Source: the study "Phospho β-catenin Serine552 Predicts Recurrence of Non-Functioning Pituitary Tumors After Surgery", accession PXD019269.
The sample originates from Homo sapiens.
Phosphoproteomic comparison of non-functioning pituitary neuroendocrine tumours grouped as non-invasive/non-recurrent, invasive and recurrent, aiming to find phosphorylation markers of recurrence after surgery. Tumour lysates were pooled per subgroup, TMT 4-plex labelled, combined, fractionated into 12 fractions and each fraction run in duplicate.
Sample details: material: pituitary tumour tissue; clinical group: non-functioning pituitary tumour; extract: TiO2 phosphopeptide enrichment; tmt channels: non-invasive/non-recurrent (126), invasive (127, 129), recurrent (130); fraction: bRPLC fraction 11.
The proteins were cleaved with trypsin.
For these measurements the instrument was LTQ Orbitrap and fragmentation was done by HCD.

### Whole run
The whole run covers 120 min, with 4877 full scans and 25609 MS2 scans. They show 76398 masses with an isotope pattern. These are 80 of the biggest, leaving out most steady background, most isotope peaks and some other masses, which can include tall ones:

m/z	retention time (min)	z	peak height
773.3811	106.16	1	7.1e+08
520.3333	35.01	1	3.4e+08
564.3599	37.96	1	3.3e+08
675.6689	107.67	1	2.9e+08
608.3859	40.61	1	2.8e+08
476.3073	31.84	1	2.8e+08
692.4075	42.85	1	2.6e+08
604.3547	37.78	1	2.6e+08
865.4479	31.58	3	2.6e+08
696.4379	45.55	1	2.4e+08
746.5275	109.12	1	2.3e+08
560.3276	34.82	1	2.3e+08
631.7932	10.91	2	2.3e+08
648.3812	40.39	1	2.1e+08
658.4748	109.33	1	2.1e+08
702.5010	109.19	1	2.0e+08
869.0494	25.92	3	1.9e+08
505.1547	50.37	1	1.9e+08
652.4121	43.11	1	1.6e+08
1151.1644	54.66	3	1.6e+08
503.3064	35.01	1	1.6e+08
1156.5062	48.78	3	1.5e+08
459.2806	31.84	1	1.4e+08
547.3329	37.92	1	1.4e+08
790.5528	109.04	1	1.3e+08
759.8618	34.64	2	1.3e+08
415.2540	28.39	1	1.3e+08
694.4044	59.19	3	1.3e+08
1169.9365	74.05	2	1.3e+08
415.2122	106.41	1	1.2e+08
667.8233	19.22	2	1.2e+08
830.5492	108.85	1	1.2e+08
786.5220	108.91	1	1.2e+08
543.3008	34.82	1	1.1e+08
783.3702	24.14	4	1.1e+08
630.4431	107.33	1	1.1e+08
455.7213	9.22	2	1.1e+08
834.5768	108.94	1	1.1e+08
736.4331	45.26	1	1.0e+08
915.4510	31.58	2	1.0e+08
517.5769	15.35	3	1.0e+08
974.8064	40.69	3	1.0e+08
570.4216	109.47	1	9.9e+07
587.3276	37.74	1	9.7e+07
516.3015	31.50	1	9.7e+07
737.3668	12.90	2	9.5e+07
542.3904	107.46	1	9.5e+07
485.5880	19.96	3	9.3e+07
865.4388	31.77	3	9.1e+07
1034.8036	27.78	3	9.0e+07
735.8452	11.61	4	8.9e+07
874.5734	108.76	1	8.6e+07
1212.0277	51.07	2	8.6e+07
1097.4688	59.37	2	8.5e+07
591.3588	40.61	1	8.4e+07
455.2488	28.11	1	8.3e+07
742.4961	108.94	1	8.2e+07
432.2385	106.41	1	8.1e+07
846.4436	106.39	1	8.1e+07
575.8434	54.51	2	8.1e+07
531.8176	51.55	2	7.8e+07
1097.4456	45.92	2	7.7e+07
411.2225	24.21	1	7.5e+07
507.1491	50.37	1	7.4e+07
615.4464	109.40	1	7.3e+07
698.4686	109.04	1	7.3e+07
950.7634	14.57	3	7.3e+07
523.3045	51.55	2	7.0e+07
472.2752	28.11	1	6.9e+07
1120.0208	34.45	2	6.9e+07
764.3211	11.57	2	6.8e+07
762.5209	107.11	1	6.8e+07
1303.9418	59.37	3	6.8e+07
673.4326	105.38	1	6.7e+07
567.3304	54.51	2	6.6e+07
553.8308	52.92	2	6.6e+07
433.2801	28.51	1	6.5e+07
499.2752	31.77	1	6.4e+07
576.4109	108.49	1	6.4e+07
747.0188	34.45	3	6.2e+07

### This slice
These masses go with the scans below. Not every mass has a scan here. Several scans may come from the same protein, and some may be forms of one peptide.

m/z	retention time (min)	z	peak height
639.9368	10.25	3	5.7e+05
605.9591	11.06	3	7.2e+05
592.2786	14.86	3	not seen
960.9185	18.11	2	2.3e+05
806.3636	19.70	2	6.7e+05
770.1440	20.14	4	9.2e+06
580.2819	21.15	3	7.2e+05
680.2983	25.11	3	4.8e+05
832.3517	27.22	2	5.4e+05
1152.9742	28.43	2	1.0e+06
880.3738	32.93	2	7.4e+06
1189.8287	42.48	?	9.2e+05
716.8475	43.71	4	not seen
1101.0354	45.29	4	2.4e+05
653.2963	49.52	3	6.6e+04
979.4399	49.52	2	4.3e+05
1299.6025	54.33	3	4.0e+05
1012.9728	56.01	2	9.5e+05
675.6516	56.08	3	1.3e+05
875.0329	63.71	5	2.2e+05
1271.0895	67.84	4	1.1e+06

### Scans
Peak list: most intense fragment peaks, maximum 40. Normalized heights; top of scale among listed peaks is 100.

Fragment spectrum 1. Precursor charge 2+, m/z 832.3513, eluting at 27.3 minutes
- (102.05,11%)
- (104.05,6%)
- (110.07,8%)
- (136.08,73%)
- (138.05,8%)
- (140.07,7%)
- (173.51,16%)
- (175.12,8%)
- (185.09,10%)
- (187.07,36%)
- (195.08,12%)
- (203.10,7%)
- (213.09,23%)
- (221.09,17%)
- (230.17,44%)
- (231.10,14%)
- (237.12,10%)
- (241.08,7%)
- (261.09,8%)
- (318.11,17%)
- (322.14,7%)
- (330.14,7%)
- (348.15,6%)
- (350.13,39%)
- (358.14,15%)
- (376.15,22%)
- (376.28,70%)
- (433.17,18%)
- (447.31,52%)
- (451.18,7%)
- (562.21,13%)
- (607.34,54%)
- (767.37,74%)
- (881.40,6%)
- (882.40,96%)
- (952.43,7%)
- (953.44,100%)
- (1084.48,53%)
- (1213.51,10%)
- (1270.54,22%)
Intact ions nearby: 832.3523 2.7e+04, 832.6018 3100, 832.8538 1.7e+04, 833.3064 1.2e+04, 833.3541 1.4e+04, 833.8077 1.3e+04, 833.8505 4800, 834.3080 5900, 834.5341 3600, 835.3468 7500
Top hit: ETYGEMADC(cam)C(cam)AK(tmt)
Estimated confidence: very strong, 99%
Peak identities:
102.05 → a(1)
104.05 → M immonium
136.08 → Y immonium
187.07 → int. GE
203.10 → a(2)
213.09 → b(2)-H2O
221.09 → int. YG
230.17 → cleaved tag
231.10 → b(2)
261.09 → int. EM
318.11 → int. GEM
322.14 → int. TYG
350.13 → int. YGE
376.15 → b(3)-H2O
376.28 → y(1)
433.17 → b(4)-H2O
447.31 → y(2)
451.18 → b(4)
562.21 → b(5)-H2O
607.34 → y(3)
767.37 → y(4)
882.40 → y(5)
953.44 → y(6)
1084.48 → y(7)
1213.51 → y(8)
1270.54 → y(9)

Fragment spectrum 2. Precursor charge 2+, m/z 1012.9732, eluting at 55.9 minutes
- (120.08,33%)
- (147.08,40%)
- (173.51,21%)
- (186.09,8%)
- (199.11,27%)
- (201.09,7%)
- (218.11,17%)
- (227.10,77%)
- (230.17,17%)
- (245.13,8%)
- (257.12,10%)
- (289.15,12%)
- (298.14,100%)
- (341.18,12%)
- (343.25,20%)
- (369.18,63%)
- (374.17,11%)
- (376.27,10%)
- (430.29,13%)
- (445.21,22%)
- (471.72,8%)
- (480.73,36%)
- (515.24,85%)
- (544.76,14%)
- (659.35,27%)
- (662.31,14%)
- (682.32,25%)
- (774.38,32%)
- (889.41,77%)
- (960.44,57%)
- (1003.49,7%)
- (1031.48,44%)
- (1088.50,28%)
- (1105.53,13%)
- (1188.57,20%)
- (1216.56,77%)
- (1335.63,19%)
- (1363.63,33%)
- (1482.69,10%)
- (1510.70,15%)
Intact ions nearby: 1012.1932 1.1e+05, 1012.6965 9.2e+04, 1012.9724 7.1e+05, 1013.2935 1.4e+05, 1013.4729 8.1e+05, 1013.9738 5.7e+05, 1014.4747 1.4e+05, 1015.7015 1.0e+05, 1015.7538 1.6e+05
Top hit: (tmt)-LSGGDDDAAGQFFPEAAQ
Estimated confidence: very strong, 99%
Peak identities:
120.08 → F immonium
147.08 → y(1)
186.09 → int. GQ
199.11 → int. PE-CO
201.09 → y(2)-NH3
218.11 → y(2)
227.10 → int. PE
230.17 → cleaved tag
245.13 → int. FP
257.12 → int. AGQ
289.15 → y(3)
298.14 → int. PEA
343.25 → b(1)
369.18 → int. PEAA
374.17 → int. FPE
430.29 → b(2)
445.21 → int. FPEA
515.24 → y(5)
659.35 → b(5)
662.31 → y(6)
774.38 → b(6)
889.41 → b(7)
960.44 → b(8)
1003.49 → a(9)
1031.48 → b(9)
1088.50 → b(10)
1188.57 → a(11)
1216.56 → b(11)
1335.63 → a(12)
1363.63 → b(12)
1510.70 → b(13)

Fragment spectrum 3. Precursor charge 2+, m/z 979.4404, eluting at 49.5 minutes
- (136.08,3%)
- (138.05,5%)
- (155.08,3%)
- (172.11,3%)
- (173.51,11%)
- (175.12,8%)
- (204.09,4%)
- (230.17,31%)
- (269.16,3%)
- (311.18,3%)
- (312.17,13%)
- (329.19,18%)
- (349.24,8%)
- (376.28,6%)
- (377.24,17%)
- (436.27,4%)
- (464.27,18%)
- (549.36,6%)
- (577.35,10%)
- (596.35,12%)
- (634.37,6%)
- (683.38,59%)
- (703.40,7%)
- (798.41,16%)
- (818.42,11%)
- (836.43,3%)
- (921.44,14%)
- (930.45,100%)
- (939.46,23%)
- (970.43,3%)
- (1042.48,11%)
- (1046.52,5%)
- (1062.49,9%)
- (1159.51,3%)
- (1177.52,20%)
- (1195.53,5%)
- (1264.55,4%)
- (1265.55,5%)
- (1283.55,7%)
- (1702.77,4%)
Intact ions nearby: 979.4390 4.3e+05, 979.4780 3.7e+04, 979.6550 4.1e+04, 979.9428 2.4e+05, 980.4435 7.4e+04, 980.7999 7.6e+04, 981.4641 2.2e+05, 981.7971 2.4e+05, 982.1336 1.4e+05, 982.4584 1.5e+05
Top hit: (tmt)-FSIGS(ph)DEDDSPGLPGR
Estimated confidence: very strong, 99%
Peak identities:
155.08 → int. PG
175.12 → y(1)
230.17 → cleaved tag
311.18 → y(3)-H2O
312.17 → y(3)-NH3
329.19 → y(3)
349.24 → a(1)
377.24 → b(1)
436.27 → a(2)
464.27 → b(2)
549.36 → a(3)
577.35 → b(3)
596.35 → y(6)
634.37 → b(4)
683.38 → y(7)
703.40 → b(5)-H3PO4
798.41 → y(8)
818.42 → b(6)-H3PO4
930.45 → parent-H3PO4++
970.43 → parent-H2O++
1042.48 → y(10)
1062.49 → b(8)-H3PO4
1177.52 → b(9)-H3PO4
1264.55 → b(10)-H3PO4
1265.55 → b(10)-H3PO4 M+1
1283.55 → y(13)-H3PO4

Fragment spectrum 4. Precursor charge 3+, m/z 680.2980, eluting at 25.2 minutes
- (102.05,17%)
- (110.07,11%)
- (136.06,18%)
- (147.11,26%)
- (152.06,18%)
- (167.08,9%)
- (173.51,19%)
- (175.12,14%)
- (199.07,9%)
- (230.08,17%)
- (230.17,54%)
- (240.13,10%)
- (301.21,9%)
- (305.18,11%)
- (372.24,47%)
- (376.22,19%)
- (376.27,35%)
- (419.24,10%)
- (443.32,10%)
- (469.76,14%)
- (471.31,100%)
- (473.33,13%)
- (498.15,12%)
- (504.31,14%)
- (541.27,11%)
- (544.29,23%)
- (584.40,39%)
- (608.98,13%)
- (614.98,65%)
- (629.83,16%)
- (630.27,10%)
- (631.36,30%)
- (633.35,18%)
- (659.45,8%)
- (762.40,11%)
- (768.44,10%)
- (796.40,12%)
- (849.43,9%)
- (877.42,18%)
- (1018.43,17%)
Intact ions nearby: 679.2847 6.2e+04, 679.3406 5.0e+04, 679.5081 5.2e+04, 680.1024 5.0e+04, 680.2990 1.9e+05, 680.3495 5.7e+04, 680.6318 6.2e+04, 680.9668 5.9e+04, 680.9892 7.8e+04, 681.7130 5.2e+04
Top hit: (tmt)-TRAMNYDEEVDET(ph)R picked at isotope +1
Estimated confidence: very weak, 30%
Alternatives: (tmt)-TRAMNY(ph)DEEVDETR picked at isotope +1, very weak, 10%
Same sequence; the site is what is uncertain.
Peak identities for the first candidate:
102.05 → E immonium
175.12 → y(1)
230.17 → cleaved tag
541.27 → b(7)++

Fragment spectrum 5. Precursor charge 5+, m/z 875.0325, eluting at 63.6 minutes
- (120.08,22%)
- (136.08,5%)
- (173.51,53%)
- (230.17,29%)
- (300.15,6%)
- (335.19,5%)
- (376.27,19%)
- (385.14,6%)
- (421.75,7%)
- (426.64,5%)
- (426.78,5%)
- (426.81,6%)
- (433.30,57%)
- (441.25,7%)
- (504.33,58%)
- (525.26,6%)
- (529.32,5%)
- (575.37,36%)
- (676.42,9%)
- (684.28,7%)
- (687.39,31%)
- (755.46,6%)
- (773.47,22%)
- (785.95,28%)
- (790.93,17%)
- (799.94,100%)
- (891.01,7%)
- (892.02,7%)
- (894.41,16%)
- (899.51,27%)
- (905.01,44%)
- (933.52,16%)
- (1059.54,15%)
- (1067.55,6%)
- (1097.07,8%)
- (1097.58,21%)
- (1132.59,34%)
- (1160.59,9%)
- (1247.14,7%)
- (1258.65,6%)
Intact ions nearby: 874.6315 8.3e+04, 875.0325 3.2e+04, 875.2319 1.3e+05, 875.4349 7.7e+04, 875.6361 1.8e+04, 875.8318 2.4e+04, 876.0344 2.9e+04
Top hit: (tmt)-EGITGPPADSSK(tmt)PIGPDDAIDALSSDFTC(cam)GS(ph)PTAAGK(tmt) picked at isotope +1
Estimated confidence: very strong, 99%
Peak identities:
120.08 → F immonium
230.17 → cleaved tag
300.15 → int. DAI
376.27 → y(1)
385.14 → int. GPDD
421.75 → y(7)-H3PO4++
433.30 → y(2)
504.33 → y(3)
529.32 → b(3)
575.37 → y(4)
676.42 → y(5)
687.39 → b(5)
755.46 → y(6)-H2O
773.47 → y(6)
790.93 → b(12)-H2O++
799.94 → b(12)++
899.51 → y(8)-H3PO4
905.01 → b(14)++
933.52 → b(15)++
1059.54 → y(9)-H3PO4
1067.55 → b(9)
1097.07 → b(18)++
1097.58 → b(18)++ M+1
1132.59 → b(19)++
1160.59 → y(10)-H3PO4

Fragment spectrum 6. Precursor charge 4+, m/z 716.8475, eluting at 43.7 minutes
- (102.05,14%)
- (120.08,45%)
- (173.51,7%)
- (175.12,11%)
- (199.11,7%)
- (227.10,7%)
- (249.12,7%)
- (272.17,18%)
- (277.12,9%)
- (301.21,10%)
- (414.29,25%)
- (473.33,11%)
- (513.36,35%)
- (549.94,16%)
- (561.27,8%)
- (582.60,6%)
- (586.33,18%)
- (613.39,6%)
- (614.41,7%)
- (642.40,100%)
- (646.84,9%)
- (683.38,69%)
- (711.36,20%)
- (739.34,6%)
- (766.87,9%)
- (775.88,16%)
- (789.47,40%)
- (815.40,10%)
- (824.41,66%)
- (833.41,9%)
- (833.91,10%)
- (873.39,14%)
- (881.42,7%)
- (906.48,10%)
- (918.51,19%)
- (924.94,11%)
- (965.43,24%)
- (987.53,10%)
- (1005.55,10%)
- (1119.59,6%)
Top hit: (tmt)-ALVEFESNPEETREPGS(ph)PPSVQR
Estimated confidence: very strong, 98%
Peak identities:
102.05 → E immonium
120.08 → F immonium
175.12 → y(1)
199.11 → int. PE-CO
227.10 → int. PE
249.12 → int. EF-CO
277.12 → int. EF
301.21 → b(1)
414.29 → b(2)
513.36 → b(3)
582.60 → y(15)+++
586.33 → y(5)
614.41 → a(4)
642.40 → b(4)
646.84 → y(12)-H3PO4++
683.38 → y(6)
711.36 → y(13)-H3PO4++
775.88 → y(14)-H3PO4++
789.47 → b(5)
824.41 → y(15)-H3PO4++
873.39 → y(15)++
881.42 → y(16)-H3PO4++
906.48 → y(9)-H3PO4
918.51 → b(6)
924.94 → y(17)-H3PO4++
987.53 → b(7)-H2O
1005.55 → b(7)
1119.59 → b(8)

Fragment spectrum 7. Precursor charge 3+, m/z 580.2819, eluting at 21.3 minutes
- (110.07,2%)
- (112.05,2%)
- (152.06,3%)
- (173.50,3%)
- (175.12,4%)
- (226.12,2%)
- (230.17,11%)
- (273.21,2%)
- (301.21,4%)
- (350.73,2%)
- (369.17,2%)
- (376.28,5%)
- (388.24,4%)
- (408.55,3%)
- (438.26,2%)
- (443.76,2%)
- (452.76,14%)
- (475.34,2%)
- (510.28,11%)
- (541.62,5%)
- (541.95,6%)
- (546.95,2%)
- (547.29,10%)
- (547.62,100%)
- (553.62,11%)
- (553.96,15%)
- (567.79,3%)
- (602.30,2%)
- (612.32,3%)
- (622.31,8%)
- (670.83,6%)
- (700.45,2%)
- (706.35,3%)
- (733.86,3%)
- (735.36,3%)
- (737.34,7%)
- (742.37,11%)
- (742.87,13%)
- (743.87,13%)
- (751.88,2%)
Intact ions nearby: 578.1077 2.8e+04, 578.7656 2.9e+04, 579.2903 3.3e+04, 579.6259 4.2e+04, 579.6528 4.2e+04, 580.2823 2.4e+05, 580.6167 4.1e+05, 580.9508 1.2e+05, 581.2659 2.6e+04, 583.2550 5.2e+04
Top hit: (tmt)-AHS(ph)DDEK(tmt)WGR
Estimated confidence: very strong, 99%
Peak identities:
110.07 → H immonium
175.12 → y(1)
230.17 → cleaved tag
273.21 → a(1)
301.21 → b(1)
369.17 → b(5)-H3PO4++
388.24 → y(4)++
438.26 → b(2)
443.76 → y(5)-H2O++
452.76 → y(5)++
510.28 → y(6)++
547.62 → parent-H3PO4+++
567.79 → y(7)++
602.30 → y(8)-H3PO4++
612.32 → b(7)-H3PO4++
622.31 → b(4)-H3PO4
670.83 → y(9)-H3PO4++
737.34 → b(5)-H3PO4

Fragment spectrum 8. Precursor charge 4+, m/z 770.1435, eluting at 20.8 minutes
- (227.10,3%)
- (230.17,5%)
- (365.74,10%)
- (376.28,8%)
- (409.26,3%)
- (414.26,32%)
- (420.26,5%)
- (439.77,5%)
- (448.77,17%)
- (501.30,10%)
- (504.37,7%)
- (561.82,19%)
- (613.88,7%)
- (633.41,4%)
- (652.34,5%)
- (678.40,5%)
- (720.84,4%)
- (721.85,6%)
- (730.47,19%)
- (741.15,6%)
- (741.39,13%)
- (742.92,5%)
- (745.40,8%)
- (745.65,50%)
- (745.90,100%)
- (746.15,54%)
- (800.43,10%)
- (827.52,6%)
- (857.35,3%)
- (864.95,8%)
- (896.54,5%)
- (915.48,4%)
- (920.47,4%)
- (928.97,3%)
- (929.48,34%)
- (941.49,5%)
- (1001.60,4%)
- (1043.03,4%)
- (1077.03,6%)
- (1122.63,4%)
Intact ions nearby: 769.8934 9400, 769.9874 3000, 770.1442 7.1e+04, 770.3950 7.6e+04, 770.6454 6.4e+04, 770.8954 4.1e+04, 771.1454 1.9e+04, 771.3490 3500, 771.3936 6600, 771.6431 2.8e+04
Top hit: unidentified

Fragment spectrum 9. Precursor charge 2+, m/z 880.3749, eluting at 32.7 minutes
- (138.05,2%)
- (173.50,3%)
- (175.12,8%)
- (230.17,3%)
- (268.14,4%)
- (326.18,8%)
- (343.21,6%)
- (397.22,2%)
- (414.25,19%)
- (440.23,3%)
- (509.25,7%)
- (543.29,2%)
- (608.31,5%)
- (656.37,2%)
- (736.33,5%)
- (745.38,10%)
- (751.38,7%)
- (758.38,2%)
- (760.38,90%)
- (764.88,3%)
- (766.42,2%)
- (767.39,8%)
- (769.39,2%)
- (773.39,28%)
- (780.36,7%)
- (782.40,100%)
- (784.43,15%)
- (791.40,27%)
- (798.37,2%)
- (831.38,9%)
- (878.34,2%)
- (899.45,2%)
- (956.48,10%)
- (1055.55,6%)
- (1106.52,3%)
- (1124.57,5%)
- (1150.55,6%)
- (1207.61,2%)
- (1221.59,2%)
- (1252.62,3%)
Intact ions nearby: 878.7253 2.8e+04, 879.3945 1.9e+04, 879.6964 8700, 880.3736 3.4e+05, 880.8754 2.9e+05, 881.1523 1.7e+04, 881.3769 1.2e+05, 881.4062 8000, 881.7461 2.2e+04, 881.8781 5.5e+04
Top hit: (ac)-S(ph)RATS(ph)VGDQLEAPAR
Estimated confidence: strong, 95%
Peak identities:
175.12 → y(1)
268.14 → b(2)-H3PO4
326.18 → y(3)-NH3
343.21 → y(3)
397.22 → y(4)-NH3
414.25 → y(4)
440.23 → b(4)-H3PO4
543.29 → y(5)
656.37 → y(6)
766.42 → y(7)-H2O
784.43 → y(7)
831.38 → parent-H3PO4++
878.34 → b(8)-H3PO4
899.45 → y(8)
956.48 → y(9)
1055.55 → y(10)
1124.57 → y(11)-H3PO4

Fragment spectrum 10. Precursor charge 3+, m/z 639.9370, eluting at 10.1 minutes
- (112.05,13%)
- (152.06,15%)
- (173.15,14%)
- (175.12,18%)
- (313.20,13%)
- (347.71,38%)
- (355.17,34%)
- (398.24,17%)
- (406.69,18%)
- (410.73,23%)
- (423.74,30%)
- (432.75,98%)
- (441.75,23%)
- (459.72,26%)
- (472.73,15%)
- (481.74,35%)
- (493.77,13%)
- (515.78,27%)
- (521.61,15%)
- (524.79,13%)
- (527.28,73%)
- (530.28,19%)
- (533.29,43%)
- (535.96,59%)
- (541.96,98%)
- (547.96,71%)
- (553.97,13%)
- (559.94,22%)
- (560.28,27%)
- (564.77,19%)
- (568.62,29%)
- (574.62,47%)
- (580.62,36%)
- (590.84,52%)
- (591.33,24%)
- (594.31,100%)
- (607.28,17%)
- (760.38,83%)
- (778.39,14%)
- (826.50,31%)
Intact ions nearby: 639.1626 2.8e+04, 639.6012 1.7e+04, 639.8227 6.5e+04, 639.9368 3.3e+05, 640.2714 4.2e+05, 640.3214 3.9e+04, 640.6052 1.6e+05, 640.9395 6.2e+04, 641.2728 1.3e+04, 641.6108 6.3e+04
Top hit: (tmt)-ARPAS(ph)TS(ph)PS(ph)PGAHGR
Estimated confidence: moderate, 80%
Peak identities:
175.12 → y(1)
313.20 → b(4)++
347.71 → b(5)-H3PO4++
398.24 → b(6)-H3PO4++
481.74 → b(7)-H3PO4++
594.31 → y(6)
607.28 → parent-H3PO4+++
760.38 → y(8)-H3PO4

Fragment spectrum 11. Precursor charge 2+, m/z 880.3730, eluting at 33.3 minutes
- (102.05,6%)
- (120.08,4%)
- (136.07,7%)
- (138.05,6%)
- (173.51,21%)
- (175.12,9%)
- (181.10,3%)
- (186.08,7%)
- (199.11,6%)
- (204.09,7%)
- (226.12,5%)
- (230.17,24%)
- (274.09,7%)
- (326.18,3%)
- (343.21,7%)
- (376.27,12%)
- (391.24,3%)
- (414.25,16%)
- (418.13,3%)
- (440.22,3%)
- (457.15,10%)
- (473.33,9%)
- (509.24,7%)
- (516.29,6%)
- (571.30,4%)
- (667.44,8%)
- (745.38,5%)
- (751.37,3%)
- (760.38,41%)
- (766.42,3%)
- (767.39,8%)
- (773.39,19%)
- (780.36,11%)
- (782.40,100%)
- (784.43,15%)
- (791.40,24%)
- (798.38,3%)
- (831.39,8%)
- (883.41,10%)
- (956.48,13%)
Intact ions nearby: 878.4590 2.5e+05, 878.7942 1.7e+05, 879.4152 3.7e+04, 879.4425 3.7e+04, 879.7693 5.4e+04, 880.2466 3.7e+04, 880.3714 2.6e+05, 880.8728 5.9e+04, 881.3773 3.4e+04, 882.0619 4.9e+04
Same precursor as scan 9. Recurring here: scan 9's y(1), y(3), y(4), y(7) and y(9).
Top hit: (ac)-S(ph)RATS(ph)VGDQLEAPAR
Estimated confidence: moderate, 75%
Alternatives: (ac)-SRAT(ph)S(ph)VGDQLEAPAR, very weak, 15%
Same sequence; the site is what is uncertain.
Peak identities for the first candidate:
102.05 → E immonium
175.12 → y(1)
326.18 → y(3)-NH3
343.21 → y(3)
414.25 → y(4)
440.22 → b(4)-H3PO4
766.42 → y(7)-H2O
784.43 → y(7)
831.39 → parent-H3PO4++
956.48 → y(9)

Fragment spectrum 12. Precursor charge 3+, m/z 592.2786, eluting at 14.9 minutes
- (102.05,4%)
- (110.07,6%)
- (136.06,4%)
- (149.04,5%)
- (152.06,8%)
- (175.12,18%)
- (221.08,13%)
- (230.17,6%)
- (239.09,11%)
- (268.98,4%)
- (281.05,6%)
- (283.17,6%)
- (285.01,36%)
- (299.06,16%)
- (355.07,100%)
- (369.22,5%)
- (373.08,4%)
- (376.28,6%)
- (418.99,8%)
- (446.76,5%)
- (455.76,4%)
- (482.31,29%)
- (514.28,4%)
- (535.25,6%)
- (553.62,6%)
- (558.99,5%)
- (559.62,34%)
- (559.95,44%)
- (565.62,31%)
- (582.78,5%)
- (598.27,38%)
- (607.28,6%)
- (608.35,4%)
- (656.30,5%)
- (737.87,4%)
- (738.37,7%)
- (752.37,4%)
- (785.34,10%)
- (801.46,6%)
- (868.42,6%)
Top hit: (ac)-AERQEEQRGS(ph)PPLR
Estimated confidence: strong, 90%
Peak identities:
102.05 → E immonium
175.12 → y(1)
446.76 → y(8)-H3PO4++
482.31 → y(4)
535.25 → b(8)++
559.62 → parent-H3PO4+++
559.95 → parent-H3PO4+++ M+1
598.27 → b(10)-H3PO4++
608.35 → y(6)-H3PO4
656.30 → b(5)
785.34 → b(6)

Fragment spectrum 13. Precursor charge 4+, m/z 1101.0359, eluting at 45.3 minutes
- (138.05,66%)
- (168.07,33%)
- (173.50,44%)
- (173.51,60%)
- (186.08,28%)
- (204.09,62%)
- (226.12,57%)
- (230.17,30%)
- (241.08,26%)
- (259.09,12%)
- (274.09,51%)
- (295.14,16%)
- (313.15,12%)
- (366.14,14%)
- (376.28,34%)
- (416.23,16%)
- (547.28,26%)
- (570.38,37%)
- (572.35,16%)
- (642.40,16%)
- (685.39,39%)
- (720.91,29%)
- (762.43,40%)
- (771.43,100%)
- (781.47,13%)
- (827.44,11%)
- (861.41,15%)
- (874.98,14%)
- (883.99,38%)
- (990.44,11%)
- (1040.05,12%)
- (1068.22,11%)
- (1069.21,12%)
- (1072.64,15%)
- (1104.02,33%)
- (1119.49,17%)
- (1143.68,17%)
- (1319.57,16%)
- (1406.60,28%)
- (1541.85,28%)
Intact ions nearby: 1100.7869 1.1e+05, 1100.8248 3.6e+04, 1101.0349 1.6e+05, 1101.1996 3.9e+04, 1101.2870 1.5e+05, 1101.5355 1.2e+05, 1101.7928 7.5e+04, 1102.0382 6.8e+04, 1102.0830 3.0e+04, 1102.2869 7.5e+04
Top hit: (tmt)-NK(tmt)IEEAPEATPQPSQPGPSS(ph)PISLSAEEENAEGEVSR picked at isotope +1
Estimated confidence: weak, 55%
Alternatives: (tmt)-NK(tmt)IEEAPEATPQPSQPGPSSPIS(ph)LSAEEENAEGEVSR picked at isotope +1, very weak, 20%; (tmt)-NK(tmt)IEEAPEATPQPSQPGPS(ph)SPISLSAEEENAEGEVSR picked at isotope +1, very weak, 15%
Same sequence; the site is what is uncertain.
Peak identities for the first candidate:
230.17 → cleaved tag
295.14 → int. QPS-H2O
313.15 → int. QPS
547.28 → y(5)
572.35 → b(6)++
685.39 → b(8)++
720.91 → b(9)++
762.43 → b(10)-H2O++
771.43 → b(10)++
861.41 → y(8)
874.98 → b(12)-H2O++
883.99 → b(12)++
990.44 → y(9)
1040.05 → b(15)++
1072.64 → b(5)
1119.49 → y(10)
1143.68 → b(6)
1319.57 → y(12)
1406.60 → y(13)
1541.85 → b(10)

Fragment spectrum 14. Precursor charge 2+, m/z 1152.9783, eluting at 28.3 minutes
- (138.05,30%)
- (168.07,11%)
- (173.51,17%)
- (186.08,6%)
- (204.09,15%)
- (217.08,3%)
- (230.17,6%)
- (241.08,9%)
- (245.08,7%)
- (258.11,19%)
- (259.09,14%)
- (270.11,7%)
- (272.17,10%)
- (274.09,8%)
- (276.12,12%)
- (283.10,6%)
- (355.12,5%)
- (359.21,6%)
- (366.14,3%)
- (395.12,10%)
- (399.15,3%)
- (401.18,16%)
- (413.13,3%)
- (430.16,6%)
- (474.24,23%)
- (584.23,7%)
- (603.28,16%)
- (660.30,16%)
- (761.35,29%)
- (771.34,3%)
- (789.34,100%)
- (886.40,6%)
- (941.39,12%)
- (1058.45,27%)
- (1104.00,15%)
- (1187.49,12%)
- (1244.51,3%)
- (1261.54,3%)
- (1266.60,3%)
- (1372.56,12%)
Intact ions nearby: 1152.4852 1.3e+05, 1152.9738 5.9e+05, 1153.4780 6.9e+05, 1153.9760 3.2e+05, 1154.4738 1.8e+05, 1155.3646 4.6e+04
Top hit: (tmt)-EDEGEPGDEGQLEDEGNQE
Estimated confidence: very strong, 99%
Peak identities:
217.08 → int. DE-CO
230.17 → cleaved tag
245.08 → int. DE
258.11 → y(2)-H2O
259.09 → y(2)-NH3
270.11 → int. PGD
276.12 → y(2)
359.21 → b(1)
399.15 → int. EPGD
430.16 → y(4)-NH3
474.24 → b(2)
584.23 → int. PGDEGQ
603.28 → b(3)
660.30 → b(4)
761.35 → a(5)
771.34 → b(5)-H2O
789.34 → b(5)
886.40 → b(6)
1058.45 → b(8)
1187.49 → b(9)
1244.51 → b(10)
1372.56 → b(11)

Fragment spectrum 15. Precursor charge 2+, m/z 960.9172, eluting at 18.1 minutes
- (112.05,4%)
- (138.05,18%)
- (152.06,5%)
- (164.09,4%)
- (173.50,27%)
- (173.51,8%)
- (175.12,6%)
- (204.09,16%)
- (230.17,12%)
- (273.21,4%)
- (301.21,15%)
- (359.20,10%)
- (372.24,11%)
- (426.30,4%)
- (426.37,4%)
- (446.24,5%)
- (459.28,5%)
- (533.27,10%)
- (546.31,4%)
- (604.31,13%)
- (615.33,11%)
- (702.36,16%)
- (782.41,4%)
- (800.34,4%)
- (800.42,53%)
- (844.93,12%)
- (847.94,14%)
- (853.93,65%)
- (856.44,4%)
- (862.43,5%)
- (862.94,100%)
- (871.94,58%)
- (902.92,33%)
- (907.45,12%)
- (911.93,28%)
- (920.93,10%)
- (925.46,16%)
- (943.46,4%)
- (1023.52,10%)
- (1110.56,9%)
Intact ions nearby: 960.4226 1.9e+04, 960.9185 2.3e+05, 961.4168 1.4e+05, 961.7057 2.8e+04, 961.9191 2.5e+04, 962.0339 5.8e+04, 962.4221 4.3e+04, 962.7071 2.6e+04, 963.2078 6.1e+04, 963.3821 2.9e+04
Top hit: (tmt)-AASSS(ph)SPGS(ph)PVASSPSR
Estimated confidence: strong, 85%
Alternatives: (tmt)-AASSSS(ph)PGS(ph)PVASSPSR, very weak, 10%
Same sequence; the site is what is uncertain.
Peak identities for the first candidate:
175.12 → y(1)
230.17 → cleaved tag
273.21 → a(1)
301.21 → b(1)
359.20 → y(3)
372.24 → b(2)
446.24 → y(4)
459.28 → b(3)
533.27 → y(5)
546.31 → b(4)
604.31 → y(6)
615.33 → b(5)-H3PO4
702.36 → b(6)-H3PO4
782.41 → y(8)-H2O
800.34 → b(6)
800.42 → y(8)
856.44 → b(8)-H3PO4
911.93 → parent-H3PO4++
1023.52 → y(11)-H3PO4
1110.56 → y(12)-H3PO4

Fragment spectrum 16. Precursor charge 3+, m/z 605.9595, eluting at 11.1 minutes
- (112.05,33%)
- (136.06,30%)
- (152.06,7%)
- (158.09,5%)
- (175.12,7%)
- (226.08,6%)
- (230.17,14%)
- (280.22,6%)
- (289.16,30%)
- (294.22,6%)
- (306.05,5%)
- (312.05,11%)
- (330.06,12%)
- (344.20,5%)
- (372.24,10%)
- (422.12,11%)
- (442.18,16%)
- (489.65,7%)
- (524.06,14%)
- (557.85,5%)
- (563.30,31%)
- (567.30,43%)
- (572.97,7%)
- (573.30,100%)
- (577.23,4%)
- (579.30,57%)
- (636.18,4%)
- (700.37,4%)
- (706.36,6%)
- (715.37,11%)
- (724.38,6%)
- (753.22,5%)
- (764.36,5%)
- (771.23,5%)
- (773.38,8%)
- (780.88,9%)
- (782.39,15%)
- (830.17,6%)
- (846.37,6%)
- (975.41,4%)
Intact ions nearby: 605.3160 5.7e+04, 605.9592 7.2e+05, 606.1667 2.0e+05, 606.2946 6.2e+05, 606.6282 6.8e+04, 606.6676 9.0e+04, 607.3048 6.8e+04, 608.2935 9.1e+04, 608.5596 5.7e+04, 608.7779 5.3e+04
Top hit: (tmt)-K(tmt)SS(ph)EGQEQDGGR
Estimated confidence: moderate, 70%
Alternatives: (tmt)-K(tmt)S(ph)SEGQEQDGGR, very weak, 20%
Same sequence; the site is what is uncertain.
Peak identities for the first candidate:
158.09 → y(1)-NH3
175.12 → y(1)
230.17 → cleaved tag
289.16 → y(3)
294.22 → b(1)++
372.24 → b(3)-H3PO4++
573.30 → parent-H3PO4+++
715.37 → b(9)-H3PO4++
846.37 → y(8)
975.41 → y(9)

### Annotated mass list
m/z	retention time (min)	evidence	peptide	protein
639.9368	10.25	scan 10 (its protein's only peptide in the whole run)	(tmt)-ARPAS(ph)TS(ph)PS(ph)PGAHGR (uncertain)	SRRM3, if the peptide is right (rests on one peptide)
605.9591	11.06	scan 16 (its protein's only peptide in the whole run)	(tmt)-K(tmt)SS(ph)EGQEQDGGR (site uncertain)	UNC80 (rests on one peptide)
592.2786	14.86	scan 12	(ac)-AERQEEQRGS(ph)PPLR	GDAP1
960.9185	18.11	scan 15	(tmt)-AASSS(ph)SPGS(ph)PVASSPSR (site uncertain)	GBF1
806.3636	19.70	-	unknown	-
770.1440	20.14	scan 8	unknown	-
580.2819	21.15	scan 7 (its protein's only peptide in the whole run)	(tmt)-AHS(ph)DDEK(tmt)WGR	LEO1 (rests on one peptide)
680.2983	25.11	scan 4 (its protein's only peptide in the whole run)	(tmt)-TRAMNYDEEVDET(ph)R picked at isotope +1 (only a guess)	TTN, if the peptide is right (rests on one peptide)
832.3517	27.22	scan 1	ETYGEMADC(cam)C(cam)AK(tmt)	ALB
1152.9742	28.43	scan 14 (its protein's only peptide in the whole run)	(tmt)-EDEGEPGDEGQLEDEGNQE	TCEAL5 (rests on one peptide)
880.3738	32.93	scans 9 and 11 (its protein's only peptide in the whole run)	(ac)-S(ph)RATS(ph)VGDQLEAPAR	ATP8A2 (rests on one peptide)
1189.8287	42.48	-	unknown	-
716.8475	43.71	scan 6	(tmt)-ALVEFESNPEETREPGS(ph)PPSVQR	CCDC86
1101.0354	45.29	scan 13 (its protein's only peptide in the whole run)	(tmt)-NK(tmt)IEEAPEATPQPSQPGPSS(ph)PISLSAEEENAEGEVSR picked at isotope +1 (site uncertain)	SMARCAD1 (rests on one peptide)
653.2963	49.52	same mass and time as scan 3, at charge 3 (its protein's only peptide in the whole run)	(tmt)-FSIGS(ph)DEDDSPGLPGR	SLC4A3 (rests on one peptide)
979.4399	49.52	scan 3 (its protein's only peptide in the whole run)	(tmt)-FSIGS(ph)DEDDSPGLPGR	SLC4A3 (rests on one peptide)
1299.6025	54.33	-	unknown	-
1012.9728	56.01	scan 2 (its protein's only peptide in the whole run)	(tmt)-LSGGDDDAAGQFFPEAAQ	ANXA6 (rests on one peptide)
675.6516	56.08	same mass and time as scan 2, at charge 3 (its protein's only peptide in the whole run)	(tmt)-LSGGDDDAAGQFFPEAAQ	ANXA6 (rests on one peptide)
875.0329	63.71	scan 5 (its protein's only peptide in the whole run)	(tmt)-EGITGPPADSSK(tmt)PIGPDDAIDALSSDFTC(cam)GS(ph)PTAAGK(tmt) picked at isotope +1	CAST (rests on one peptide)
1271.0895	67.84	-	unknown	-